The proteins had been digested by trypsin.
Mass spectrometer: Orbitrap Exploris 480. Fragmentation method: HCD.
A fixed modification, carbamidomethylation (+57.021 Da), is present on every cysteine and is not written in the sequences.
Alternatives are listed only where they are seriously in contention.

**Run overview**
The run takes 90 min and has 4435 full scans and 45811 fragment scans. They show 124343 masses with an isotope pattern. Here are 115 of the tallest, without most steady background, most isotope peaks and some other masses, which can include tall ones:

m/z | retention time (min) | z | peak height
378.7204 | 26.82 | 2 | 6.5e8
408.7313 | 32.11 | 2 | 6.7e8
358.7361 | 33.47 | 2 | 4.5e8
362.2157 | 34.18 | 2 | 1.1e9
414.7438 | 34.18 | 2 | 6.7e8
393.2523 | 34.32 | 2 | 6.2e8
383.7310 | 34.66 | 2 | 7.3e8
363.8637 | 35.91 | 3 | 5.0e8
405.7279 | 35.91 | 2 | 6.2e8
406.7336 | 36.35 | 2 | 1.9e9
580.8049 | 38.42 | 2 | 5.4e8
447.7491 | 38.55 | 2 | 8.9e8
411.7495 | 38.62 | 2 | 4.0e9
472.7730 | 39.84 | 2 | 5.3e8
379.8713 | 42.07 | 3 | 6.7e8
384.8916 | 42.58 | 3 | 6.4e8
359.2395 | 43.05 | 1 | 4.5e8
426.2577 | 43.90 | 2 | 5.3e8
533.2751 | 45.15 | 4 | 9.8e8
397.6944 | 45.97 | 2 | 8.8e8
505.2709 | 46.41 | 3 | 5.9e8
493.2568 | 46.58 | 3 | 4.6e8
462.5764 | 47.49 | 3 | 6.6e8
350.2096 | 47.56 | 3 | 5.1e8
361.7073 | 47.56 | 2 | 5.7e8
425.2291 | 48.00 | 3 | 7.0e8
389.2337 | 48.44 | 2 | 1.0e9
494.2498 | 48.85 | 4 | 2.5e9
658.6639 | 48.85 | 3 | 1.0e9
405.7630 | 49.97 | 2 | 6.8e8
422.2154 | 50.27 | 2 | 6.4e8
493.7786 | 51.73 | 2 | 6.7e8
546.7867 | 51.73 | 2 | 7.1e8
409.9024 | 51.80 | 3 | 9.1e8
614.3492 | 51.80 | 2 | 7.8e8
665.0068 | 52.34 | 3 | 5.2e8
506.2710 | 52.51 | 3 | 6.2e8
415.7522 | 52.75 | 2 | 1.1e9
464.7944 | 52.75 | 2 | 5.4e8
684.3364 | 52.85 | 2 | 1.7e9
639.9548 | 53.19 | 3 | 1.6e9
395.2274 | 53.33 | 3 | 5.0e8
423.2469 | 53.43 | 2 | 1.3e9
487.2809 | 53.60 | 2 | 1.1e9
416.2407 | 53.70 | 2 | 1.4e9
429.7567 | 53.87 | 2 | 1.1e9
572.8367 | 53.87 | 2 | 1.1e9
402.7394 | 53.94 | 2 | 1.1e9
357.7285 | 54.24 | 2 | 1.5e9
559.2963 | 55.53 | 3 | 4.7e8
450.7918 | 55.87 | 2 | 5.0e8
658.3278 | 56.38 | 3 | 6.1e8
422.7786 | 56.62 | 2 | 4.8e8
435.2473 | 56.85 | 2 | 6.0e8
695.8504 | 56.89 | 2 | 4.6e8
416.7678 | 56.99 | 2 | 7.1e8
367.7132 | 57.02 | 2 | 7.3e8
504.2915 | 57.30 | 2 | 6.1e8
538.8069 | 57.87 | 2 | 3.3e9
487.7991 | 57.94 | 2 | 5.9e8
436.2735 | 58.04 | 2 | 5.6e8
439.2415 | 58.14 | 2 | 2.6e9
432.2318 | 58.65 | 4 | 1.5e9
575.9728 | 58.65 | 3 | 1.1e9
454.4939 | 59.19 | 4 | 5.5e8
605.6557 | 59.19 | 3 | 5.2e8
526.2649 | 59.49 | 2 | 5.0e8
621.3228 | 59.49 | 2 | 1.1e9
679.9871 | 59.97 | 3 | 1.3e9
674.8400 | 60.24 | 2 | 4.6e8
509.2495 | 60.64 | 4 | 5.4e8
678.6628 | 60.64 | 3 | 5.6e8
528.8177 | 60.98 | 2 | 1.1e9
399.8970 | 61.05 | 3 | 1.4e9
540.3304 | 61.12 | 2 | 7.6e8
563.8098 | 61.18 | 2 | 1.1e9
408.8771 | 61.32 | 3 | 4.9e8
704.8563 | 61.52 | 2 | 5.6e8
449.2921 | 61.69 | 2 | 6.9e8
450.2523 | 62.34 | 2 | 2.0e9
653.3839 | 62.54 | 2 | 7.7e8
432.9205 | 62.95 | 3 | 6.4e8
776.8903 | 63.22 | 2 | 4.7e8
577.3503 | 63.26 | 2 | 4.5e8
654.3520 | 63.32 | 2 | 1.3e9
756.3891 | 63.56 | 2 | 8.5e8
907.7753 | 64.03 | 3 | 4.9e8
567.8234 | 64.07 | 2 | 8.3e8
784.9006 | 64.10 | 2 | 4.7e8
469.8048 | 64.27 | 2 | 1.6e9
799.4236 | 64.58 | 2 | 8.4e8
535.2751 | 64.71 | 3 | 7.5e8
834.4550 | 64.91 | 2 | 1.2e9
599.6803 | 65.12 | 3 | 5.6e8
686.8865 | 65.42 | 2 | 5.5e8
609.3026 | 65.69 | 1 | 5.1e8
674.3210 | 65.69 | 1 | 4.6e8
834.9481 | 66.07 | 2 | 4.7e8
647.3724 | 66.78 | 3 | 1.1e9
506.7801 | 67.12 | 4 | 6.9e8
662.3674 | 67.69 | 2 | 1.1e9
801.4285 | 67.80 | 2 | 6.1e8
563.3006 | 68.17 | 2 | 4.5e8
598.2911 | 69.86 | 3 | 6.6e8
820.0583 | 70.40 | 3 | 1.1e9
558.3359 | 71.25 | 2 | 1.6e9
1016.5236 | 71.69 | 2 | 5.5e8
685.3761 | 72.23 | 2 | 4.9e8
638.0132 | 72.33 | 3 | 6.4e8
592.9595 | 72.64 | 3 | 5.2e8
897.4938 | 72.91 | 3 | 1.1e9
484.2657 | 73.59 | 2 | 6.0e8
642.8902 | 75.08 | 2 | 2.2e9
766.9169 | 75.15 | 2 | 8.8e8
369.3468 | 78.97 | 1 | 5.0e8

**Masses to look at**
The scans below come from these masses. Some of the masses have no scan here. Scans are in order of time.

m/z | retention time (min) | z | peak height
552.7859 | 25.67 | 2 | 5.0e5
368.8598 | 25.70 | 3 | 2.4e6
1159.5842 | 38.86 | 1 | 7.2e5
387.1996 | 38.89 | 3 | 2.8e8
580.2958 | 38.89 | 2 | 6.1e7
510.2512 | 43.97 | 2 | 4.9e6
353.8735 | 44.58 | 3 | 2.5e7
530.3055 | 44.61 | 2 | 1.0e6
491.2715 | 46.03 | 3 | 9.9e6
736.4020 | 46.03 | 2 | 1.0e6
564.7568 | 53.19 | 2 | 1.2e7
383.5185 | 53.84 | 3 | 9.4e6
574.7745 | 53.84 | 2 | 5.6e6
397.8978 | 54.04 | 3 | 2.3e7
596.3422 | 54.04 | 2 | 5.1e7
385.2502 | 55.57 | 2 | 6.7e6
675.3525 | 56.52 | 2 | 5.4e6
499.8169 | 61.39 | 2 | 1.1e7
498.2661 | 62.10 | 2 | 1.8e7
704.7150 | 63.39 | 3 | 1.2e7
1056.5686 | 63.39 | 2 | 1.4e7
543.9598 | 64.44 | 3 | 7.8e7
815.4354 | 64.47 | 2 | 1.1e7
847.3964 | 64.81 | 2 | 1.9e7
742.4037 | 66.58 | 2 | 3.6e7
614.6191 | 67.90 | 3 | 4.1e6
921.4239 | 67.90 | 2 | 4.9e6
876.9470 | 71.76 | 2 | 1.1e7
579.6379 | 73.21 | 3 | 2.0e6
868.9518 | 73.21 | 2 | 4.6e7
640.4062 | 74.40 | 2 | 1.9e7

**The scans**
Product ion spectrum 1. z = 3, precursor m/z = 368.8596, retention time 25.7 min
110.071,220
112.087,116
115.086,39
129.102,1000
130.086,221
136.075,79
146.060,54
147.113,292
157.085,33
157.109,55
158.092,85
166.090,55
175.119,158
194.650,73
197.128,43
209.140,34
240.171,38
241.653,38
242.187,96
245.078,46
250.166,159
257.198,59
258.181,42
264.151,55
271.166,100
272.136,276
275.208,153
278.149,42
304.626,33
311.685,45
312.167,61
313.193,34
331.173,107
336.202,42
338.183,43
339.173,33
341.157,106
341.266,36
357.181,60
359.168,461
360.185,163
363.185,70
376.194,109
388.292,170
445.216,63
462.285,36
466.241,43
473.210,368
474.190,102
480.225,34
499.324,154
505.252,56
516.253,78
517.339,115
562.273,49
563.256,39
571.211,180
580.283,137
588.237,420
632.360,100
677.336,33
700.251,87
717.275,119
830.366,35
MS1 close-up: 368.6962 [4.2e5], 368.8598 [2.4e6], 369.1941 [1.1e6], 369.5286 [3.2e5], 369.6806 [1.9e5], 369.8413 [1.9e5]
Ions assigned: y(1) 147.113 | y(2) 275.208 | y(3) 388.292 | y(3)^2 194.650 | y(4) 517.339 | y(5) 632.360 | b(2) 272.136 | b(3) 359.168 | b(4) 473.210 | b(5) 588.237 | b(6) 717.275 | b(7) 830.366 | y(1)-H2O 129.102 | y(1)-NH3 130.086 | y(2)-H2O 257.198 | y(2)-NH3 258.181 | y(4)-H2O 499.324 | y(4)-H2O^2 250.166 | b(3)-H2O 341.157 | b(5)-NH3 571.211 | b(6)-NH3 700.251 | a(3) 331.173 | a(4) 445.216 | prec-NH3^3 363.185 | int(LK) 242.187 | int(DE) 245.078 | imm. R-NH3 112.087
Matches:
#1 RDSNDELKK	almost certain

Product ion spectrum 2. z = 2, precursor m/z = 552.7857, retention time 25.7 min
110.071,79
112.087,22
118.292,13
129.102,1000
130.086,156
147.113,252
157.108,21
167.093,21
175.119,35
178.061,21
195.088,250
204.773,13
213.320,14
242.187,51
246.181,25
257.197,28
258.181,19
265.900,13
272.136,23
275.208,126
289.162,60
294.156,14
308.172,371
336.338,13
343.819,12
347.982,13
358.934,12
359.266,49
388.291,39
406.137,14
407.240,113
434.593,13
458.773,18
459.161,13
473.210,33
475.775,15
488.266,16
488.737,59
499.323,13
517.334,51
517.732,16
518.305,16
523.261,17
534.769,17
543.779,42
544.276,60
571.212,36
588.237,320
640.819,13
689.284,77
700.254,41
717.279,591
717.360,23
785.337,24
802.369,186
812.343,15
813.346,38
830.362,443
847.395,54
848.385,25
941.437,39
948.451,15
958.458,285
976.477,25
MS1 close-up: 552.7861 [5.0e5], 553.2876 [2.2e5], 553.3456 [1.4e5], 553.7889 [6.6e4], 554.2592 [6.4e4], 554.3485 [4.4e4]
The same neutral mass as scan 1, in a different charge state and at about the same time. Shared peaks include that scan's b(4), b(5), b(6), b(7), y(1), y(2), y(3) and y(4).
Ions assigned: y(1) 147.113 | y(2) 275.208 | y(3) 388.291 | y(4) 517.334 | b(2) 272.136 | b(4) 473.210 | b(5) 588.237 | b(6) 717.279 | b(7) 830.362 | b(8) 958.458 | y(1)-H2O 129.102 | y(1)-NH3 130.086 | y(2)-H2O 257.197 | y(2)-NH3 258.181 | y(4)-H2O 499.323 | y(5)-NH3^2 308.172 | b(5)-NH3 571.212 | b(6)-NH3 700.254 | b(8)-NH3 941.437 | a(6) 689.284 | a(7) 802.369 | prec-H2O^2 543.779 | prec-NH3^2 544.276 | int(LK) 242.187 | imm. R-NH3 112.087
Matches:
#1 RDSNDELKK	almost certain

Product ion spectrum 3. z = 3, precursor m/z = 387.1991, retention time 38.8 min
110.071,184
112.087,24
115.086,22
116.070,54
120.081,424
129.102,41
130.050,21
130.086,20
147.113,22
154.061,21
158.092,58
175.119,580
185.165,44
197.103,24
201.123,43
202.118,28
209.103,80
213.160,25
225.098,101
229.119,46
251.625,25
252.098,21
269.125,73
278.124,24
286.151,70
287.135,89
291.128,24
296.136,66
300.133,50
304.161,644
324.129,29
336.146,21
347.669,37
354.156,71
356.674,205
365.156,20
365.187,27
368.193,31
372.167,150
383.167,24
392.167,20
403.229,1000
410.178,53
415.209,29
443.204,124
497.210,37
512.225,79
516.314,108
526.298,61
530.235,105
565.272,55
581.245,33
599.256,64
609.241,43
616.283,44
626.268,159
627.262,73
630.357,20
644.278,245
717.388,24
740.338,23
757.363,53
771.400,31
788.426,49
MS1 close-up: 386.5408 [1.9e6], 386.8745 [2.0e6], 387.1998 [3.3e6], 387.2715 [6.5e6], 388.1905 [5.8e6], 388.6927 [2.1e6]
Ions assigned: y(1) 175.119 | y(2) 304.161 | y(3) 403.229 | y(3)^2 202.118 | y(4) 516.314 | y(5) 630.357 | y(6) 717.388 | y(7) 788.426 | b(3) 372.167 | b(4) 443.204 | b(5) 530.235 | b(6) 644.278 | b(7) 757.363 | y(1)-NH3 158.092 | y(2)-H2O 286.151 | y(2)-NH3 287.135 | y(7)-NH3 771.400 | b(3)-H2O 354.156 | b(5)-H2O 512.225 | b(6)-H2O 626.268 | b(7)-NH3 740.338 | a(4) 415.209 | a(6) 616.283 | int(IV-CO) 185.165 | int(SH-CO) 197.103 | int(VE-CO) 201.123 | int(HA) 209.103 | int(IV) 213.160 | int(SH) 225.098 | int(VE) 229.119 | int(SHA-H2O) 278.124 | int(SHA) 296.136 | int(SHAS) 383.167 | int(HASN) 410.178 | imm. H 110.071 | imm. R-NH3 112.087 | imm. F 120.081
Matches:
#1 FSHASNIVER	almost certain

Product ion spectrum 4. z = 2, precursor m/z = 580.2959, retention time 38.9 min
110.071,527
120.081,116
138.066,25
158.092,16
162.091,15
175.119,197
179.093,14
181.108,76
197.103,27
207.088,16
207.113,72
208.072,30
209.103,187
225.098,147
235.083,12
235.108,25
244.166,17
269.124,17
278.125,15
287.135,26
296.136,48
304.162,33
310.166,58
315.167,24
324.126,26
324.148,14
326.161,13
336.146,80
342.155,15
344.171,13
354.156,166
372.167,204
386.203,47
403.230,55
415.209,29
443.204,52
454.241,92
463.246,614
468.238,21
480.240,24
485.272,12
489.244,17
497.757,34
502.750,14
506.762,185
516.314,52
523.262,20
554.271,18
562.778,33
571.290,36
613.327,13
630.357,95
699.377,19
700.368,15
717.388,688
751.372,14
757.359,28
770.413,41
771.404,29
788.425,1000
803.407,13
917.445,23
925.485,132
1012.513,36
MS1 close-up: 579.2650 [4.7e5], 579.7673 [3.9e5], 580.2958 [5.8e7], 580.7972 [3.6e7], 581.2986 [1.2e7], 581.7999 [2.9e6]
The same neutral mass as scan 3, at another charge and at about the same time. The peaks in common include scan 3's b(7), y(1), y(2), y(3), y(4), y(5), y(6) and y(7).
Ions assigned: y(1) 175.119 | y(2) 304.162 | y(3) 403.230 | y(4) 516.314 | y(5) 630.357 | y(6) 717.388 | y(7) 788.425 | y(8) 925.485 | y(8)^2 463.246 | y(9) 1012.513 | y(9)^2 506.762 | b(2) 235.108 | b(3) 372.167 | b(4) 443.204 | b(7) 757.359 | y(1)-NH3 158.092 | y(2)-NH3 287.135 | y(3)-NH3 386.203 | y(5)-NH3 613.327 | y(6)-H2O 699.377 | y(6)-NH3 700.368 | y(7)-H2O 770.413 | y(7)-NH3 771.404 | y(8)-H2O^2 454.241 | y(9)-H2O^2 497.757 | b(3)-H2O 354.156 | a(2) 207.113 | a(3) 344.171 | a(4) 415.209 | prec-H2O^2 571.290 | int(HA-CO) 181.108 | int(SH-CO) 197.103 | int(SH-H2O) 207.088 | int(HA) 209.103 | int(SH) 225.098 | int(SHA-H2O) 278.125 | int(SHA) 296.136 | int(SNI) 315.167 | imm. H 110.071 | imm. F 120.081
Matches:
#1 FSHASNIVER	almost certain

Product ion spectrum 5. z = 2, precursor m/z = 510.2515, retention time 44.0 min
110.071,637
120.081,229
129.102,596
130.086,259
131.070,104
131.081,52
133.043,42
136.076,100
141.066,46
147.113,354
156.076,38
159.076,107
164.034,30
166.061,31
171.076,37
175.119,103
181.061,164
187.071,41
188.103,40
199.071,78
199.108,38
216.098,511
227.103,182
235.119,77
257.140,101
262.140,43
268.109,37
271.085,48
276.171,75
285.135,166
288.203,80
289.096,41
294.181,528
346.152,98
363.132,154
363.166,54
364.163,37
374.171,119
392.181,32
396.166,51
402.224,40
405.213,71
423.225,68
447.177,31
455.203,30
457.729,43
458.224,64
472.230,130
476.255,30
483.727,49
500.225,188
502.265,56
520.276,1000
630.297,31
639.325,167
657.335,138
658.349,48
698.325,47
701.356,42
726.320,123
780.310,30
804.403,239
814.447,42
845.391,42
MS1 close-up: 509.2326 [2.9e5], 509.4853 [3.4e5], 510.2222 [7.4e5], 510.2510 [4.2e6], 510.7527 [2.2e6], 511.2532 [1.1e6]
Ions assigned: y(1) 147.113 | y(2) 294.181 | y(3) 423.225 | y(4) 520.276 | y(5) 657.335 | y(6) 804.403 | b(2) 216.098 | b(3) 363.166 | b(4) 500.225 | b(6) 726.320 | y(1)-H2O 129.102 | y(1)-NH3 130.086 | y(2)-H2O 276.171 | y(3)-H2O 405.213 | y(4)-H2O 502.265 | y(5)-H2O 639.325 | y(7)-H2O^2 457.729 | y(7)-NH3^2 458.224 | b(2)-NH3 199.071 | a(2) 188.103 | a(4) 472.230 | a(6) 698.325 | int(PE-CO) 199.108 | int(PE) 227.103 | int(HP) 235.119 | int(FH-CO) 257.140 | int(FH) 285.135 | int(HPE-H2O) 346.152 | int(HPE) 364.163 | int(PEF) 374.171 | imm. H 110.071 | imm. F 120.081
Matches:
#1 SQFHPEFK	almost certain

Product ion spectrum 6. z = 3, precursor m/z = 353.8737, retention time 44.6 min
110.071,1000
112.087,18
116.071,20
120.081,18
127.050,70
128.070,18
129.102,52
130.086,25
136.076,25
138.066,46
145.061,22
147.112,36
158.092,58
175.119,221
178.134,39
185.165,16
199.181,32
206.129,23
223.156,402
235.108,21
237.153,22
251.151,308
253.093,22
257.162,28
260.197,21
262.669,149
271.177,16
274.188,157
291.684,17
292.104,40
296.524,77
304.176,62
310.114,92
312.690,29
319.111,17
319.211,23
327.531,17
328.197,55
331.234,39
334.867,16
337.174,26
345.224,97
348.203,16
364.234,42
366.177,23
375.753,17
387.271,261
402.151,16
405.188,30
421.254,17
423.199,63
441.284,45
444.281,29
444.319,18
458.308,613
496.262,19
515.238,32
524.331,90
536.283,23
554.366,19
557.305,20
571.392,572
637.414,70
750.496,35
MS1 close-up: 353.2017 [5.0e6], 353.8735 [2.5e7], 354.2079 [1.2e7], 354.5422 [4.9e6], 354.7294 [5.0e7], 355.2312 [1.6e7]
Ions assigned: y(1) 175.119 | y(2) 274.188 | y(3) 387.271 | y(4) 524.331 | y(4)^2 262.669 | y(5) 637.414 | y(5)^2 319.211 | y(6) 750.496 | y(6)^2 375.753 | y(7)^2 444.281 | y(7)^3 296.524 | y(8)^3 334.867 | b(3) 310.114 | b(4) 423.199 | b(5) 536.283 | b(6)^2 337.174 | y(1)-NH3 158.092 | y(2)-NH3 257.162 | b(3)-H2O 292.104 | b(4)-H2O 405.188 | a(2) 145.061 | int(HL-CO) 223.156 | int(HL) 251.151 | int(DH) 253.093 | int(HLI) 364.234 | int(DHL) 366.177 | imm. H 110.071 | imm. R-NH3 112.087
Matches:
#1 GDHLIHIVR	almost certain

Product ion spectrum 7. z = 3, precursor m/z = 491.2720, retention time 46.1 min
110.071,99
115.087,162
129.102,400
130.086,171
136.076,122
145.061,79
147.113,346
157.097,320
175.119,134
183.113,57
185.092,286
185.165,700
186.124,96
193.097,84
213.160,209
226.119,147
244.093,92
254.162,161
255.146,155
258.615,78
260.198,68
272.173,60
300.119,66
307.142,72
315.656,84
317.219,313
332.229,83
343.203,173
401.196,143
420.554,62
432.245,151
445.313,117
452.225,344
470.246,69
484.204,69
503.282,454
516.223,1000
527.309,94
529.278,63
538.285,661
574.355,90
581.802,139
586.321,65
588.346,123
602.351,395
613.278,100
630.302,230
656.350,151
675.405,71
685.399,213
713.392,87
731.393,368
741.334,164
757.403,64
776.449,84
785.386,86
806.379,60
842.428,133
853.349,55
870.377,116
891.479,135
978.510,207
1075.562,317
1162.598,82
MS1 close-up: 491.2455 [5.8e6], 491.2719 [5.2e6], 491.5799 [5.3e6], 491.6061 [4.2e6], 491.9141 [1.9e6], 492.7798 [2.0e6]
Ions assigned: y(1) 147.113 | y(3) 332.229 | y(4) 445.313 | y(5) 574.355 | y(6) 675.405 | y(7) 776.449 | y(8) 891.479 | y(9) 978.510 | y(10) 1075.562 | y(10)^2 538.285 | y(11) 1162.598 | y(11)^2 581.802 | y(12)^3 420.554 | b(2) 213.160 | y(1)-H2O 129.102 | y(1)-NH3 130.086 | y(10)-H2O^2 529.278 | a(2) 185.165 | int(PSD) 300.119 | int(PSPSD) 484.204
Matches:
#1 VIPSPSDTTEIGKK	almost certain
Probably mixed in: RPM[Oxidation]DPQEVADGLK, 3+, precursor 491.25. Ions: b(2) 254.162 | y(2) 260.198 | y(3) 317.219 | b(3) 401.196 | y(4) 432.245 | y(5) 503.282 | b(4) 516.223 | y(6) 602.351 | b(5) 613.278 | y(7) 731.393 | b(6) 741.334 | b(7) 870.377

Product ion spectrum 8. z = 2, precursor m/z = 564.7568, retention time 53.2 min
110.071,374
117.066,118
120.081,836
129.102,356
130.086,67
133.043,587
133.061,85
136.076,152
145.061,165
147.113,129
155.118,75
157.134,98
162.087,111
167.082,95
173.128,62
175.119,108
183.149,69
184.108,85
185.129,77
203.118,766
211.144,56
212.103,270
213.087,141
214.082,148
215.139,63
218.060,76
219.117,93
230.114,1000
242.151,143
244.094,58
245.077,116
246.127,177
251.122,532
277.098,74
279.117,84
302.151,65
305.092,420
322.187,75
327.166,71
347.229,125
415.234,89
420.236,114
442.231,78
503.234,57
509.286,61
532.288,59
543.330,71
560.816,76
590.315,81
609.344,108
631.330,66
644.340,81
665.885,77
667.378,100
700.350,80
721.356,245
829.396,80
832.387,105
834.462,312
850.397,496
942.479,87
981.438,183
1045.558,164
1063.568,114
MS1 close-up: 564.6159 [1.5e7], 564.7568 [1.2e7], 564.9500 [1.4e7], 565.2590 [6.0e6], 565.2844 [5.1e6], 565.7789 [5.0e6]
Ions assigned: y(1) 147.113 | y(3) 347.229 | y(5) 590.315 | y(6) 721.356 | y(7) 850.397 | y(8) 981.438 | b(2) 279.117 | y(1)-H2O 129.102 | y(1)-NH3 130.086 | y(7)-H2O 832.387 | a(2) 251.122 | imm. F 120.081
Matches:
#1 FMEMNESLK	almost certain

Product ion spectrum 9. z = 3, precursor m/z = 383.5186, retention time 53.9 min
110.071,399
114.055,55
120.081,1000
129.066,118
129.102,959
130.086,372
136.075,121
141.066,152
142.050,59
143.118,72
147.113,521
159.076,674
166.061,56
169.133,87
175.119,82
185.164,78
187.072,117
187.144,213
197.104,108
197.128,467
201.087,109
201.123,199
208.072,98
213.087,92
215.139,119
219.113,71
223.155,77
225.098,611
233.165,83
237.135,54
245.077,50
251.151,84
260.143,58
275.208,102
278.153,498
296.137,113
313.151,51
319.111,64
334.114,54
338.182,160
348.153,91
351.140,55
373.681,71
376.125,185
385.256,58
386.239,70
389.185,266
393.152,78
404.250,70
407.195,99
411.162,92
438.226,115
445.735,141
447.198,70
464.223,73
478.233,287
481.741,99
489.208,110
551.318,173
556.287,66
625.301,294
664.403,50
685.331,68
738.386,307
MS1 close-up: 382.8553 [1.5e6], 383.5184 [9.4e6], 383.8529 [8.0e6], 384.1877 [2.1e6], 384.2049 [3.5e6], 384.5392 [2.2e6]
Ions assigned: y(1) 147.113 | y(2) 278.153 | y(3) 407.195 | y(4) 478.233 | y(5) 625.301 | y(5)^2 313.151 | y(6) 738.386 | y(7)^2 438.226 | y(8)^2 481.741 | b(2) 187.072 | b(4) 411.162 | y(1)-H2O 129.102 | y(1)-NH3 130.086 | y(2)-H2O 260.143 | y(3)-H2O 389.185 | b(4)-H2O 393.152 | a(2) 159.076 | int(SH-CO) 197.104 | int(AE) 201.087 | int(FA) 219.113 | int(HI-CO) 223.155 | int(SH) 225.098 | int(HI) 251.151 | int(ASH) 296.137 | int(SHI) 338.182 | int(FAE) 348.153 | imm. H 110.071 | imm. F 120.081
Matches:
#1 DASHIFAEMK	almost certain

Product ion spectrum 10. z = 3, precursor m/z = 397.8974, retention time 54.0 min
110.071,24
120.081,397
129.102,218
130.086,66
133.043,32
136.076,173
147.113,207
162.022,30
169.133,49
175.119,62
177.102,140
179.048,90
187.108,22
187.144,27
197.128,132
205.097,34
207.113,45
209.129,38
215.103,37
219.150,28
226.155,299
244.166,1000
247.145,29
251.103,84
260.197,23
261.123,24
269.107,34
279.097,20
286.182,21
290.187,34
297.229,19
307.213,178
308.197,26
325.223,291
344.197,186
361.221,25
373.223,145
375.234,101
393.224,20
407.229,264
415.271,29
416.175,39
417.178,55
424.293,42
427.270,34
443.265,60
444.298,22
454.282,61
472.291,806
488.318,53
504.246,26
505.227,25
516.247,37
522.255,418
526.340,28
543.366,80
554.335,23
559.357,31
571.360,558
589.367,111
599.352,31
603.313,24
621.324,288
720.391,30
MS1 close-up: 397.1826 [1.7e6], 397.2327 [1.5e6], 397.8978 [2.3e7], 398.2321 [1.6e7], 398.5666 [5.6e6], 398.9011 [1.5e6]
Ions assigned: y(1) 147.113 | y(2) 244.166 | y(3) 407.229 | y(4) 522.255 | y(5) 621.324 | y(6) 720.391 | b(2) 226.155 | b(3) 325.223 | b(4) 472.291 | b(5) 571.360 | b(5)^2 286.182 | y(1)-H2O 129.102 | y(1)-NH3 130.086 | y(4)-H2O 504.246 | y(4)-NH3 505.227 | y(5)-H2O 603.313 | b(2)-NH3 209.129 | b(3)-H2O 307.213 | b(3)-NH3 308.197 | b(4)-H2O 454.282 | b(5)-NH3 554.335 | a(3) 297.229 | a(4) 444.298 | a(5) 543.366 | int(PV-CO) 169.133 | int(VD-CO) 187.108 | int(PV) 197.128 | int(VD) 215.103 | int(VF-CO) 219.150 | int(VF) 247.145 | int(DY-CO) 251.103 | int(YP) 261.123 | int(DY) 279.097 | int(PVF) 344.197 | int(PVFV) 443.265 | imm. F 120.081 | imm. Y 136.076
Matches:
#1 KPVFVVDYPK	almost certain

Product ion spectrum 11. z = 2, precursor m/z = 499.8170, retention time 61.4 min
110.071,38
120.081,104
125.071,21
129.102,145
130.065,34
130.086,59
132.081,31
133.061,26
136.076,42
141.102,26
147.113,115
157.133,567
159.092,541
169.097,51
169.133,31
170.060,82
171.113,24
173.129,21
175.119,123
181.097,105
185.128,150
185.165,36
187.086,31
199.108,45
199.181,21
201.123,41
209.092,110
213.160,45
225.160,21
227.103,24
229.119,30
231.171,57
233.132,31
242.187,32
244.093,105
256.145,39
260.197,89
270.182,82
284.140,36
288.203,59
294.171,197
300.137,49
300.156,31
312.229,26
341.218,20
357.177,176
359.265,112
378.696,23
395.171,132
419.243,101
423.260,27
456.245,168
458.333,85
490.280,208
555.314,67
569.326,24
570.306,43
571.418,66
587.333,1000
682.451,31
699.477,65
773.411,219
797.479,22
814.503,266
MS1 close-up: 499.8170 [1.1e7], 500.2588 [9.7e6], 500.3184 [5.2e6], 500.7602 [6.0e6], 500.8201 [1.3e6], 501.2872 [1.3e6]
Ions assigned: y(1) 147.113 | y(2) 260.197 | y(3) 359.265 | y(4) 458.333 | y(5) 571.418 | y(6) 699.477 | y(7) 814.503 | b(2) 185.128 | b(3) 300.156 | y(1)-H2O 129.102 | y(1)-NH3 130.086 | y(2)-H2O 242.187 | y(6)-NH3 682.451 | y(7)-NH3 797.479 | a(2) 157.133 | int(LVV) 312.229 | int(QLV) 341.218 | int(LDQ) 357.177 | int(DQLV) 456.245
Matches:
#1 ALDQLVVLK	almost certain

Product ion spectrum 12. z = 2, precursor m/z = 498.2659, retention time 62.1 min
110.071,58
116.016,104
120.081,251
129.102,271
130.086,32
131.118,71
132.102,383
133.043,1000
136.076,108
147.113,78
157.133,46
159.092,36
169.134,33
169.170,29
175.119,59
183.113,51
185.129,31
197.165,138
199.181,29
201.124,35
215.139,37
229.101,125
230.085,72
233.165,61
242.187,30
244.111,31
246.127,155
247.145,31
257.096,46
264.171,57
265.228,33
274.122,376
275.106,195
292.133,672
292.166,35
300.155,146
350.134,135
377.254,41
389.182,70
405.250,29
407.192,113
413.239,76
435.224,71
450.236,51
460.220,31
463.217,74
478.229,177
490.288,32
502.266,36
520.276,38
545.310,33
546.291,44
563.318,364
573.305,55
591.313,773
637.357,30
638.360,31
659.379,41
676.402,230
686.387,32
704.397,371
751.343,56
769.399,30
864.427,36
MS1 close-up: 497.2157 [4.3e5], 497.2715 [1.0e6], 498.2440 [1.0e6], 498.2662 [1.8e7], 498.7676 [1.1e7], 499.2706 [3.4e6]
Ions assigned: no ion series assigned
Matches: no peptide assigned

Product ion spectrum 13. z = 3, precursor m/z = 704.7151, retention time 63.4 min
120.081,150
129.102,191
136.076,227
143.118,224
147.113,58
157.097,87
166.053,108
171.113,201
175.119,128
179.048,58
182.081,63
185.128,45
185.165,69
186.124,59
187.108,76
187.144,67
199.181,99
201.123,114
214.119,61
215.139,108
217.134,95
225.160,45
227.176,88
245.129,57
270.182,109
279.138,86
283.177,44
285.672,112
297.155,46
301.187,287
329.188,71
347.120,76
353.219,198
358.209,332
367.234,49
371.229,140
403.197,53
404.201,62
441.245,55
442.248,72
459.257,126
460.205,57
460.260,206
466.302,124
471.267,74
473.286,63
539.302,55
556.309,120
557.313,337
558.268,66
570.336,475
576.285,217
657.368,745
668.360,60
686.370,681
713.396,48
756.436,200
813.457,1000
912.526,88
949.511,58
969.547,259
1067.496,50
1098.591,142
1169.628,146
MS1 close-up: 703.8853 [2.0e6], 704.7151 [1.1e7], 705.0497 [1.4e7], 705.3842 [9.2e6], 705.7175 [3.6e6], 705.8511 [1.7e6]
Ions assigned: y(1) 175.119 | y(4) 473.286 | y(5) 570.336 | y(5)^2 285.672 | y(6) 657.368 | y(6)^2 329.188 | y(7) 756.436 | y(8) 813.457 | y(9) 912.526 | y(10) 969.547 | y(11) 1098.591 | y(12) 1169.628 | b(2) 171.113 | b(3) 270.182 | b(4) 371.229 | b(4)-H2O 353.219 | b(5)-H2O 466.302 | a(2) 143.118 | int(GV-CO) 129.102 | int(GV) 157.097 | int(IA) 185.128 | int(VS) 187.108 | int(TI-CO) 187.144 | int(VT) 201.123 | int(GVG) 214.119 | int(TI) 215.139 | int(PAQ) 297.155 | int(SSGD) 347.120
Matches:
#1 GIVTISSGDIAEGVGVSPAQVR	almost certain

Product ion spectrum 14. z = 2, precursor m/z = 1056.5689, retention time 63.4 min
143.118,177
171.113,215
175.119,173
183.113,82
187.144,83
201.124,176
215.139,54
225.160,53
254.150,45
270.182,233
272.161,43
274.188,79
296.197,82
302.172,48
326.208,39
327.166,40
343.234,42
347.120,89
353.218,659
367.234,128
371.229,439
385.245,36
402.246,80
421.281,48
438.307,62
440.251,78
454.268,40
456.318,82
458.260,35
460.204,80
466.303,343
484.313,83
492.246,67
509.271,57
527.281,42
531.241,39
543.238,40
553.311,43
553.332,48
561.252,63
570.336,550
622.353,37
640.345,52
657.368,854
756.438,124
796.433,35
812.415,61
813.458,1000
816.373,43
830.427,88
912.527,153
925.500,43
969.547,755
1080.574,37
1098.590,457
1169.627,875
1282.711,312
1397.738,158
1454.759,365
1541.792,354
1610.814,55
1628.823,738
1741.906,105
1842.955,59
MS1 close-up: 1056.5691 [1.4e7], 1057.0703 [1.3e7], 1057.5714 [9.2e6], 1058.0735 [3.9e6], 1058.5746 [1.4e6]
The same neutral mass as scan 13, at another charge and at about the same time. Recurring here: that scan's y(5), y(6), y(7), y(8), y(9), y(10), y(11) and y(12).
Ions assigned: y(1) 175.119 | y(2) 274.188 | y(3) 402.246 | y(5) 570.336 | y(6) 657.368 | y(7) 756.438 | y(8) 813.458 | y(9) 912.527 | y(10) 969.547 | y(11) 1098.590 | y(12) 1169.627 | y(13) 1282.711 | y(14) 1397.738 | y(15) 1454.759 | y(16) 1541.792 | y(17) 1628.823 | y(18) 1741.906 | y(19) 1842.955 | b(2) 171.113 | b(3) 270.182 | b(4) 371.229 | b(5) 484.313 | b(9) 830.427 | y(5)-NH3 553.311 | y(6)-NH3 640.345 | y(8)-NH3 796.433 | y(11)-H2O 1080.574 | y(17)-H2O 1610.814 | b(4)-H2O 353.218 | b(5)-H2O 466.303 | b(6)-H2O 553.332 | b(9)-H2O 812.415 | b(10)-H2O 925.500 | a(2) 143.118 | a(4) 343.234 | a(5) 456.318 | int(VT-H2O) 183.113 | int(TI-CO) 187.144 | int(VT) 201.124 | int(TI) 215.139 | int(TIS) 302.172 | int(SSGD) 347.120
Matches:
#1 GIVTISSGDIAEGVGVSPAQVR	almost certain

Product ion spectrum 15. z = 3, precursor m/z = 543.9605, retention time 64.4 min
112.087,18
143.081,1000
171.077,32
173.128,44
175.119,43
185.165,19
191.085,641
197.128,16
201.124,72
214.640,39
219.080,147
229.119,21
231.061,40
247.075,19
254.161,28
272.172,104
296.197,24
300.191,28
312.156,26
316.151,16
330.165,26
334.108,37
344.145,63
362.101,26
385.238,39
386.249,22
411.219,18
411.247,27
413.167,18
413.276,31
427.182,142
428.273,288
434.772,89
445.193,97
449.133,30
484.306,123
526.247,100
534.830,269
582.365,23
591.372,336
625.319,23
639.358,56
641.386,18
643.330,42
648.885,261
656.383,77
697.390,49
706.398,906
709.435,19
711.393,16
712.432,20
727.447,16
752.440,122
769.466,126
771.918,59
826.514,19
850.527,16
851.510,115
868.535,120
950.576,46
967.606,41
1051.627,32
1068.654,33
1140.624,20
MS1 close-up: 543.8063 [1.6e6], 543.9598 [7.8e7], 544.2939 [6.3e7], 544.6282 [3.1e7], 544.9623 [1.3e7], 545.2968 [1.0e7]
Ions assigned: y(1) 175.119 | y(2) 272.172 | y(3) 428.273 | y(3)^2 214.640 | y(5) 656.383 | y(6) 769.466 | y(6)^2 385.238 | y(7) 868.535 | y(7)^2 434.772 | y(8) 967.606 | y(8)^2 484.306 | y(9) 1068.654 | y(9)^2 534.830 | y(10)^2 591.372 | y(11)^2 648.885 | y(12)^2 706.398 | y(13)^2 771.918 | b(2) 219.080 | b(3) 334.108 | b(4) 449.133 | y(2)-H2O 254.161 | y(3)-NH3 411.247 | y(5)-NH3 639.358 | y(6)-NH3 752.440 | y(7)-H2O 850.527 | y(7)-NH3 851.510 | y(8)-NH3 950.576 | y(9)-NH3 1051.627 | y(10)-H2O^2 582.365 | y(12)-H2O^2 697.390 | a(2) 191.085 | int(TV-CO) 173.128 | int(TV) 201.124 | int(DL) 229.119 | int(DD) 231.061 | int(MD) 247.075 | int(TVV) 300.191 | int(DLT-H2O) 312.156 | int(DLT) 330.165 | int(DDL) 344.145 | int(MDD) 362.101 | int(LTVV) 413.276 | int(DDLT) 445.193 | imm. R-NH3 112.087
Matches:
#1 SMDDLTVVILDRPR	almost certain

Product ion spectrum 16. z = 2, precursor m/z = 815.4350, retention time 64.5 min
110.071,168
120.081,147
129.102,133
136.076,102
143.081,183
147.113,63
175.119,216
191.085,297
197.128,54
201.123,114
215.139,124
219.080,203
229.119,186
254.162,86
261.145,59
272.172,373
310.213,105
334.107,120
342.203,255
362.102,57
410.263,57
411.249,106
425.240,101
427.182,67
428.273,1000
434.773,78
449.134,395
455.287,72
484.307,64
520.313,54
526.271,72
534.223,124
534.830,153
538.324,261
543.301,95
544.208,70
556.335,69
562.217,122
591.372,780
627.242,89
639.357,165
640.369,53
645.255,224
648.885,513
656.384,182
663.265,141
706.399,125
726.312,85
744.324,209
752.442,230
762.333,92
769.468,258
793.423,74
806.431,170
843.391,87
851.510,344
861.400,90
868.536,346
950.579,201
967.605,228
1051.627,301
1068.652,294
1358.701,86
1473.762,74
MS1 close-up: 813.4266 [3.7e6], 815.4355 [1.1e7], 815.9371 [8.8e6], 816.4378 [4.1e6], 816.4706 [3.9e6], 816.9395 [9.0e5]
The same neutral mass as scan 15, in a different charge state and at about the same time. The peaks in common include that scan's y(7)^2, y(8), y(8)^2, y(9), y(9)^2, y(10)^2, y(11)^2 and y(12)^2.
Ions assigned: y(1) 175.119 | y(2) 272.172 | y(3) 428.273 | y(4) 543.301 | y(5) 656.384 | y(6) 769.468 | y(7) 868.536 | y(7)^2 434.773 | y(8) 967.605 | y(8)^2 484.307 | y(9) 1068.652 | y(9)^2 534.830 | y(10)^2 591.372 | y(11)^2 648.885 | y(12)^2 706.399 | b(2) 219.080 | b(3) 334.107 | b(4) 449.134 | b(5) 562.217 | b(6) 663.265 | b(7) 762.333 | b(8) 861.400 | b(12) 1358.701 | y(2)-H2O 254.162 | y(3)-H2O 410.263 | y(3)-NH3 411.249 | y(4)-NH3 526.271 | y(5)-NH3 639.357 | y(6)-NH3 752.442 | y(7)-NH3 851.510 | y(8)-NH3 950.579 | y(9)-NH3 1051.627 | y(11)-NH3^2 640.369 | b(5)-H2O 544.208 | b(6)-H2O 645.255 | b(7)-H2O 744.324 | b(8)-H2O 843.391 | a(2) 191.085 | a(5) 534.223 | prec-H2O^2 806.431 | int(LT-H2O) 197.128 | int(TV) 201.123 | int(LT) 215.139 | int(DL) 229.119 | int(ILD) 342.203 | int(MDD) 362.102
Matches:
#1 SMDDLTVVILDRPR	almost certain

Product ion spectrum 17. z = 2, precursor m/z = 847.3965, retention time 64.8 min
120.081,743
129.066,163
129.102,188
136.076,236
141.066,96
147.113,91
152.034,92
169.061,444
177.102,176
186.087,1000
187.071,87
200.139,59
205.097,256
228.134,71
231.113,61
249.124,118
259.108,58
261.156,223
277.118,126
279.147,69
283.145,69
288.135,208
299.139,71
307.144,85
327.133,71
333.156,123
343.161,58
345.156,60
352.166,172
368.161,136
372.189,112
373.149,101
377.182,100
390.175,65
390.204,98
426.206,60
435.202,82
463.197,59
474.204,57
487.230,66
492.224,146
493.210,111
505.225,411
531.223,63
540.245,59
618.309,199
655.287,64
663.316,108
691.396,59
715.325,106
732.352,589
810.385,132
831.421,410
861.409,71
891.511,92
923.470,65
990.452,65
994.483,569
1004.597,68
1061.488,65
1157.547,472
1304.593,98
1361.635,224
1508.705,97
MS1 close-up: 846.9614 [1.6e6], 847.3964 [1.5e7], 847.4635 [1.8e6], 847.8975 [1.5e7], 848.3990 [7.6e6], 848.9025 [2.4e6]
Ions assigned: y(1) 147.113 | y(2) 261.156 | y(4) 505.225 | y(5) 618.309 | y(6) 732.352 | y(7) 831.421 | y(8) 994.483 | y(9) 1157.547 | y(11) 1361.635 | y(12) 1508.705 | b(2) 186.087 | b(3) 333.156 | b(4) 390.175 | b(11) 1304.593 | y(1)-H2O 129.102 | y(3)-H2O 372.189 | y(6)-NH3 715.325 | b(2)-NH3 169.061 | b(4)-NH3 373.149 | int(FG-CO) 177.102 | int(NI-CO) 200.139 | int(FG) 205.097 | int(NI) 228.134 | int(YY-CO) 299.139 | int(YY) 327.133 | int(NID) 343.161 | int(FGF) 352.166 | int(GFY) 368.161 | int(YVN) 377.182 | int(FYY) 474.204 | int(GFYY) 531.223 | int(YYVN) 540.245 | imm. F 120.081 | imm. Y 136.076
Matches:
#1 GQFGFYYVNIDENK	almost certain

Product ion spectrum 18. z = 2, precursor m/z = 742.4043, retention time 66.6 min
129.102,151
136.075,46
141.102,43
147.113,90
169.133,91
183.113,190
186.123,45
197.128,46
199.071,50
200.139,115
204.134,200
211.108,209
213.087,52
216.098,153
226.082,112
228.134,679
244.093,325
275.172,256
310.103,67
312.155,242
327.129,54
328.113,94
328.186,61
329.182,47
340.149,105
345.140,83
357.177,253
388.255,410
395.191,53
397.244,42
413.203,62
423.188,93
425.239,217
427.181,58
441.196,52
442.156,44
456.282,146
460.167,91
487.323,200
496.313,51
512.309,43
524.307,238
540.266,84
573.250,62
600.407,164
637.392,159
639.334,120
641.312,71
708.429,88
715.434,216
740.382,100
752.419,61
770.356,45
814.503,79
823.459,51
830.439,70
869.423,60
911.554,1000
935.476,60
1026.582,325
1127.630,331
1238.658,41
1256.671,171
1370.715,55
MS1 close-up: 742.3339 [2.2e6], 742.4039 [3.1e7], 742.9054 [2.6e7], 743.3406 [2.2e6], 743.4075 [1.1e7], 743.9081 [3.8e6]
Ions assigned: y(1) 147.113 | y(2) 204.134 | y(3) 275.172 | y(4) 388.255 | y(5) 487.323 | y(6) 600.407 | y(7) 715.434 | y(8) 814.503 | y(9) 911.554 | y(9)^2 456.282 | y(10) 1026.582 | y(11) 1127.630 | y(12) 1256.671 | y(13) 1370.715 | b(2) 228.134 | b(3) 357.177 | b(5) 573.250 | y(1)-H2O 129.102 | y(2)-H2O 186.123 | y(12)-H2O 1238.658 | b(2)-NH3 211.108 | b(3)-NH3 340.149 | b(4)-NH3 441.196 | a(2) 200.139 | a(3) 329.182 | int(PV-CO) 169.133 | int(PV) 197.128 | int(DP) 213.087 | int(NE-CO) 216.098 | int(NE-H2O) 226.082 | int(NE) 244.093 | int(DPV) 312.155 | int(NET-H2O) 327.129 | int(VDL) 328.186 | int(NET) 345.140 | int(TDPV) 413.203 | int(PVDL) 425.239 | int(DPVD) 427.181 | int(NETD) 460.167 | int(PVDLV) 524.307 | int(PVDLVL) 637.392
Matches:
#1 INETDPVDLVLAGK	almost certain

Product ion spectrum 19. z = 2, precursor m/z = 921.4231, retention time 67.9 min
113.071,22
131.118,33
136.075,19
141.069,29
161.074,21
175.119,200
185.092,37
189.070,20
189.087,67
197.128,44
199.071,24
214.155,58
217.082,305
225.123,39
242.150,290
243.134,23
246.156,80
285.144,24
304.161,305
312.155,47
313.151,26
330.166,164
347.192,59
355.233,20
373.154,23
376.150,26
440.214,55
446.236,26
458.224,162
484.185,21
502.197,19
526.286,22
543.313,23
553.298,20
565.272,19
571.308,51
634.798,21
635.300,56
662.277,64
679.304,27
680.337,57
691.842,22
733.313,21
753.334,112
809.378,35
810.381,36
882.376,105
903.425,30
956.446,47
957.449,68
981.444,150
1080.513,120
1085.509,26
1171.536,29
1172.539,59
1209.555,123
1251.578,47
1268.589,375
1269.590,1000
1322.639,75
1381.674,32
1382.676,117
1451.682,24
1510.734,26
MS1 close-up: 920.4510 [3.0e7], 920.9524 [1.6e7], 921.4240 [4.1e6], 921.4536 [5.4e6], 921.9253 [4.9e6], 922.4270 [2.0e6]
Ions assigned: y(1) 175.119 | y(4) 565.272 | y(6) 753.334 | y(7) 882.376 | y(8) 981.444 | y(9) 1080.513 | y(10) 1209.555 | y(11) 1322.639 | y(12) 1451.682 | b(2) 189.070 | b(4)-H2O 373.154 | b(5)-H2O 502.197 | a(2) 161.074
Matches:
#1 GMTTELEVVEGMQFDR	almost certain
Probably mixed in: SEIQLPSQFESFAEAR, 2+, precursor 919.95. Ions: b(2) 217.082 | y(2) 246.156 | b(3) 330.166 | y(4) 446.236 | b(4) 458.224 | b(5) 571.308 | y(6) 680.337 | y(7) 809.378 | y(8) 956.446 | y(10) 1171.536 | y(11) 1268.589 | y(12) 1381.674

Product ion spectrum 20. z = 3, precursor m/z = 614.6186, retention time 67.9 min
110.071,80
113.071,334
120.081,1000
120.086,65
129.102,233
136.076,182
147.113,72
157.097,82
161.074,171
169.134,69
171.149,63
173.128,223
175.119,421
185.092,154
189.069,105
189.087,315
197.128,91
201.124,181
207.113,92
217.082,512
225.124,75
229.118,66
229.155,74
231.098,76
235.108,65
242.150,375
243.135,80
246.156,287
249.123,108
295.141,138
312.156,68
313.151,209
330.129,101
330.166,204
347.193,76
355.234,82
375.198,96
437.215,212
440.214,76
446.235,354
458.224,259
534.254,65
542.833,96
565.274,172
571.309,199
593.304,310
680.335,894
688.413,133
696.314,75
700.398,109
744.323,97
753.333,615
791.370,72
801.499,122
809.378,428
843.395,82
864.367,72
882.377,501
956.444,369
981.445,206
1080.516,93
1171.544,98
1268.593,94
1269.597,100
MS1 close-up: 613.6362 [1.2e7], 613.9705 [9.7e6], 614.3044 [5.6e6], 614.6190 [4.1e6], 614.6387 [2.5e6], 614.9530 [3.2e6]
The same neutral mass as scan 19, in a different charge state and at about the same time. The peaks in common include scan 19's b(2), y(1), y(4), y(6), y(7), y(8) and y(9).
Ions assigned: y(1) 175.119 | y(3) 437.215 | y(4) 565.274 | y(5) 696.314 | y(6) 753.333 | y(7) 882.377 | y(8) 981.445 | y(9) 1080.516 | b(2) 189.069 | y(7)-H2O 864.367 | b(7)-H2O 744.323 | b(8)-H2O 843.395 | a(2) 161.074 | imm. F 120.081
Matches:
#1 GMTTELEVVEGMQFDR	almost certain
Probably mixed in: SEIQLPSQFESFAEAR, 3+, precursor 613.64. Ions: b(2) 217.082 | y(2) 246.156 | b(3) 330.166 | y(3) 375.198 | y(4) 446.235 | b(4) 458.224 | b(5) 571.309 | y(5) 593.304 | y(6) 680.335 | y(7) 809.378 | y(8) 956.444 | y(10) 1171.544 | y(11) 1268.593

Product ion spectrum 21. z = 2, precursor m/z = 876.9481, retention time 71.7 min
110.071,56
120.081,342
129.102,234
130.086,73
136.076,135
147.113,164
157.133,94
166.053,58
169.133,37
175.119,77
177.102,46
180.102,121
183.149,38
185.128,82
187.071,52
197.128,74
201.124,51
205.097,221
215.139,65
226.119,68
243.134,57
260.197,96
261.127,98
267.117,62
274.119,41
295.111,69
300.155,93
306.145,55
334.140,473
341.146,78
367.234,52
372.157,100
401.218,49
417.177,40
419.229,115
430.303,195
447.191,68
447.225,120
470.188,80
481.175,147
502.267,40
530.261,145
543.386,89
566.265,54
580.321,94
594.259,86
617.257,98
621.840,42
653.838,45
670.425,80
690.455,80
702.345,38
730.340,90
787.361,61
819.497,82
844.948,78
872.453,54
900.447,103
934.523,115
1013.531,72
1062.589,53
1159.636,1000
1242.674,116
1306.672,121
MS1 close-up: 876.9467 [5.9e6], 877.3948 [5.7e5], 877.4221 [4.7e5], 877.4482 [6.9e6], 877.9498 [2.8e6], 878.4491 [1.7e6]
Ions assigned: y(1) 147.113 | y(2) 260.197 | y(4) 430.303 | y(5) 543.386 | y(6) 690.455 | y(7) 819.497 | y(8) 934.523 | y(9) 1062.589 | y(10) 1159.636 | y(10)^2 580.321 | y(11) 1306.672 | y(11)^2 653.838 | b(2) 205.097 | b(3) 334.140 | b(4) 447.225 | b(5) 594.259 | y(1)-H2O 129.102 | y(1)-NH3 130.086 | y(11)-CH4SO 1242.674 | y(11)-CH4SO^2 621.840 | b(5)-CH4SO 530.261 | a(2) 177.102 | a(3) 306.145 | a(4) 419.229 | a(5) 566.265 | prec-CH4SO^2 844.948 | int(GE) 187.071 | int(EI-CO) 215.139 | int(PQ) 226.119 | int(EI) 243.134 | int(IM[Oxidation]) 261.127 | int(GEI) 300.155 | int(PQD) 341.146 | int(GEIM[Oxidation]) 447.191 | int(PQDE) 470.188 | int(PQDEF) 617.257 | int(PQDEFI) 730.340 | imm. F 120.081
Matches:
#1 FGEIM[Oxidation]PQDEFIGLIK	almost certain

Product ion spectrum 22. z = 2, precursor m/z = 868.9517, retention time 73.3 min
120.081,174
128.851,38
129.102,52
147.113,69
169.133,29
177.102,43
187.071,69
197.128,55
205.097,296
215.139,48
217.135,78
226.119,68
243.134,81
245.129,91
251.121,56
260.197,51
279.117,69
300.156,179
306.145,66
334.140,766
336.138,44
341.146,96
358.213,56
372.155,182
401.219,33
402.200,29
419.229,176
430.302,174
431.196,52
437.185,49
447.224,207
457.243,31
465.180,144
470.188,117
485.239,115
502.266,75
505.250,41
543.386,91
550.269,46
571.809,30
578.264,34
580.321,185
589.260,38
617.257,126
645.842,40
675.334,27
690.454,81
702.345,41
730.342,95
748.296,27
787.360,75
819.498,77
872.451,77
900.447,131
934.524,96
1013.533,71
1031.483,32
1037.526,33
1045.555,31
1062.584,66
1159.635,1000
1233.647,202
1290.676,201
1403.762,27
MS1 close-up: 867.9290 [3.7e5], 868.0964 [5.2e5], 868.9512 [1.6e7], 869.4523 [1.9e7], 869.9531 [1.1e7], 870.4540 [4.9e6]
Against scan 21, this peptide measures about 15.99 Da lighter. Recurring here: that scan's y(4), y(5), y(6), y(7), y(8), y(9), y(10) and y(10)^2. Shifted by that mass, divided by the ion's charge: that scan's b(5) to 578.264, y(11) to 1290.676, y(11)^2 to 645.842.
Ions assigned: y(1) 147.113 | y(2) 260.197 | y(4) 430.302 | y(5) 543.386 | y(6) 690.454 | y(7) 819.498 | y(8) 934.524 | y(9) 1062.584 | y(10) 1159.635 | y(10)^2 580.321 | y(11) 1290.676 | y(11)^2 645.842 | y(12) 1403.762 | b(2) 205.097 | b(3) 334.140 | b(4) 447.224 | b(5) 578.264 | y(1)-H2O 129.102 | y(9)-NH3 1045.555 | y(10)-NH3^2 571.809 | a(2) 177.102 | a(3) 306.145 | a(4) 419.229 | a(5) 550.269 | int(GE) 187.071 | int(EI-CO) 215.139 | int(IM-CO) 217.135 | int(PQ) 226.119 | int(EI) 243.134 | int(IM) 245.129 | int(GEI) 300.156 | int(PQD) 341.146 | int(GEIM) 431.196 | int(PQDE) 470.188 | int(PQDEF) 617.257 | int(PQDEFI) 730.342 | imm. F 120.081
Matches:
#1 FGEIMPQDEFIGLIK	almost certain

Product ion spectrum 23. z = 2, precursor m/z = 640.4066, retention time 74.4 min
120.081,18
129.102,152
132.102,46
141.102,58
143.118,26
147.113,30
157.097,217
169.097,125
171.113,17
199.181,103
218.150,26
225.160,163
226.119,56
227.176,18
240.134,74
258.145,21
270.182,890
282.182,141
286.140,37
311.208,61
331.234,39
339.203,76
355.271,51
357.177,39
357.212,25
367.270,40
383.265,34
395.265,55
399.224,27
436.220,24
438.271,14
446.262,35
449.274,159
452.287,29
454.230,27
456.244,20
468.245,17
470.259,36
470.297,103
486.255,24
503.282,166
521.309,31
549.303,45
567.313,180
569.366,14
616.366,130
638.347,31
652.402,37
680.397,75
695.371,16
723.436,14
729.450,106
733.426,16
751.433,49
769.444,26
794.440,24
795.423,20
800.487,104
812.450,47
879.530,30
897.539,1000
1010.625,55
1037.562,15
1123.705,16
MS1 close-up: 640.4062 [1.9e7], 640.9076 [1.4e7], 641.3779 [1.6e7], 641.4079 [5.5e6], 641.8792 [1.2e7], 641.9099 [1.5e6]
Ions assigned: y(1) 147.113 | y(2) 218.150 | y(3) 331.234 | y(4) 446.262 | y(5) 503.282 | y(6) 616.366 | y(7) 729.450 | y(8) 800.487 | y(9) 897.539 | y(9)^2 449.274 | y(10) 1010.625 | y(11) 1123.705 | b(2) 157.097 | b(3) 270.182 | b(4) 383.265 | y(5)-NH3 486.255 | y(9)-H2O 879.530 | a(2) 129.102 | a(4) 355.271 | int(PA-CO) 141.102 | int(IG-CO) 143.118 | int(PA) 169.097 | int(IG) 171.113 | int(LI-CO) 199.181 | int(LI) 227.176 | int(IPA) 282.182 | int(IGD) 286.140 | int(GDLA) 357.177 | int(LIPA) 395.265 | int(LIGD) 399.224 | int(PALIG) 452.287 | int(PALIGD) 567.313
Matches:
#1 GVLIPALIGDLAK	highly likely

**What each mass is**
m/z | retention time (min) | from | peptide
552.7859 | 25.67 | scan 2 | RDSNDELKK
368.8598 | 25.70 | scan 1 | RDSNDELKK
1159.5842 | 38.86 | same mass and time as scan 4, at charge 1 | FSHASNIVER
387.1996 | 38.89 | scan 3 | FSHASNIVER
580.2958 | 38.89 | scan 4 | FSHASNIVER
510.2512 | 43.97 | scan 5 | SQFHPEFK
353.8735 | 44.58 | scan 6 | GDHLIHIVR
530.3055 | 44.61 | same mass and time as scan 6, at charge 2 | GDHLIHIVR
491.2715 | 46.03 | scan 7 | VIPSPSDTTEIGKK
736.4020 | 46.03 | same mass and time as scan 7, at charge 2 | VIPSPSDTTEIGKK
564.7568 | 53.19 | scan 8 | FMEMNESLK
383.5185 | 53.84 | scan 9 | DASHIFAEMK
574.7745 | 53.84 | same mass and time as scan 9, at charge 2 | DASHIFAEMK
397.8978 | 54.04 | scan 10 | KPVFVVDYPK
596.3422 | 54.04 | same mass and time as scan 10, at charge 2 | KPVFVVDYPK
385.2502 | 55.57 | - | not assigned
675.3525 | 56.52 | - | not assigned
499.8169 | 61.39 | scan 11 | ALDQLVVLK
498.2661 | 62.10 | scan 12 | not assigned
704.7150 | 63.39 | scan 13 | GIVTISSGDIAEGVGVSPAQVR
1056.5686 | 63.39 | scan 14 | GIVTISSGDIAEGVGVSPAQVR
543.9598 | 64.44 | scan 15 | SMDDLTVVILDRPR
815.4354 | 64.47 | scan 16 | SMDDLTVVILDRPR
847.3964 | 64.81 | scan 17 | GQFGFYYVNIDENK
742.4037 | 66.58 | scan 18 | INETDPVDLVLAGK
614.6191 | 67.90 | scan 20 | GMTTELEVVEGMQFDR
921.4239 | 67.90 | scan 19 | GMTTELEVVEGMQFDR
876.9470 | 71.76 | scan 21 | FGEIM[Oxidation]PQDEFIGLIK
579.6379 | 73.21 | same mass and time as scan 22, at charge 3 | FGEIMPQDEFIGLIK
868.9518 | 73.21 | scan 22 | FGEIMPQDEFIGLIK
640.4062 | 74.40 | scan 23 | GVLIPALIGDLAK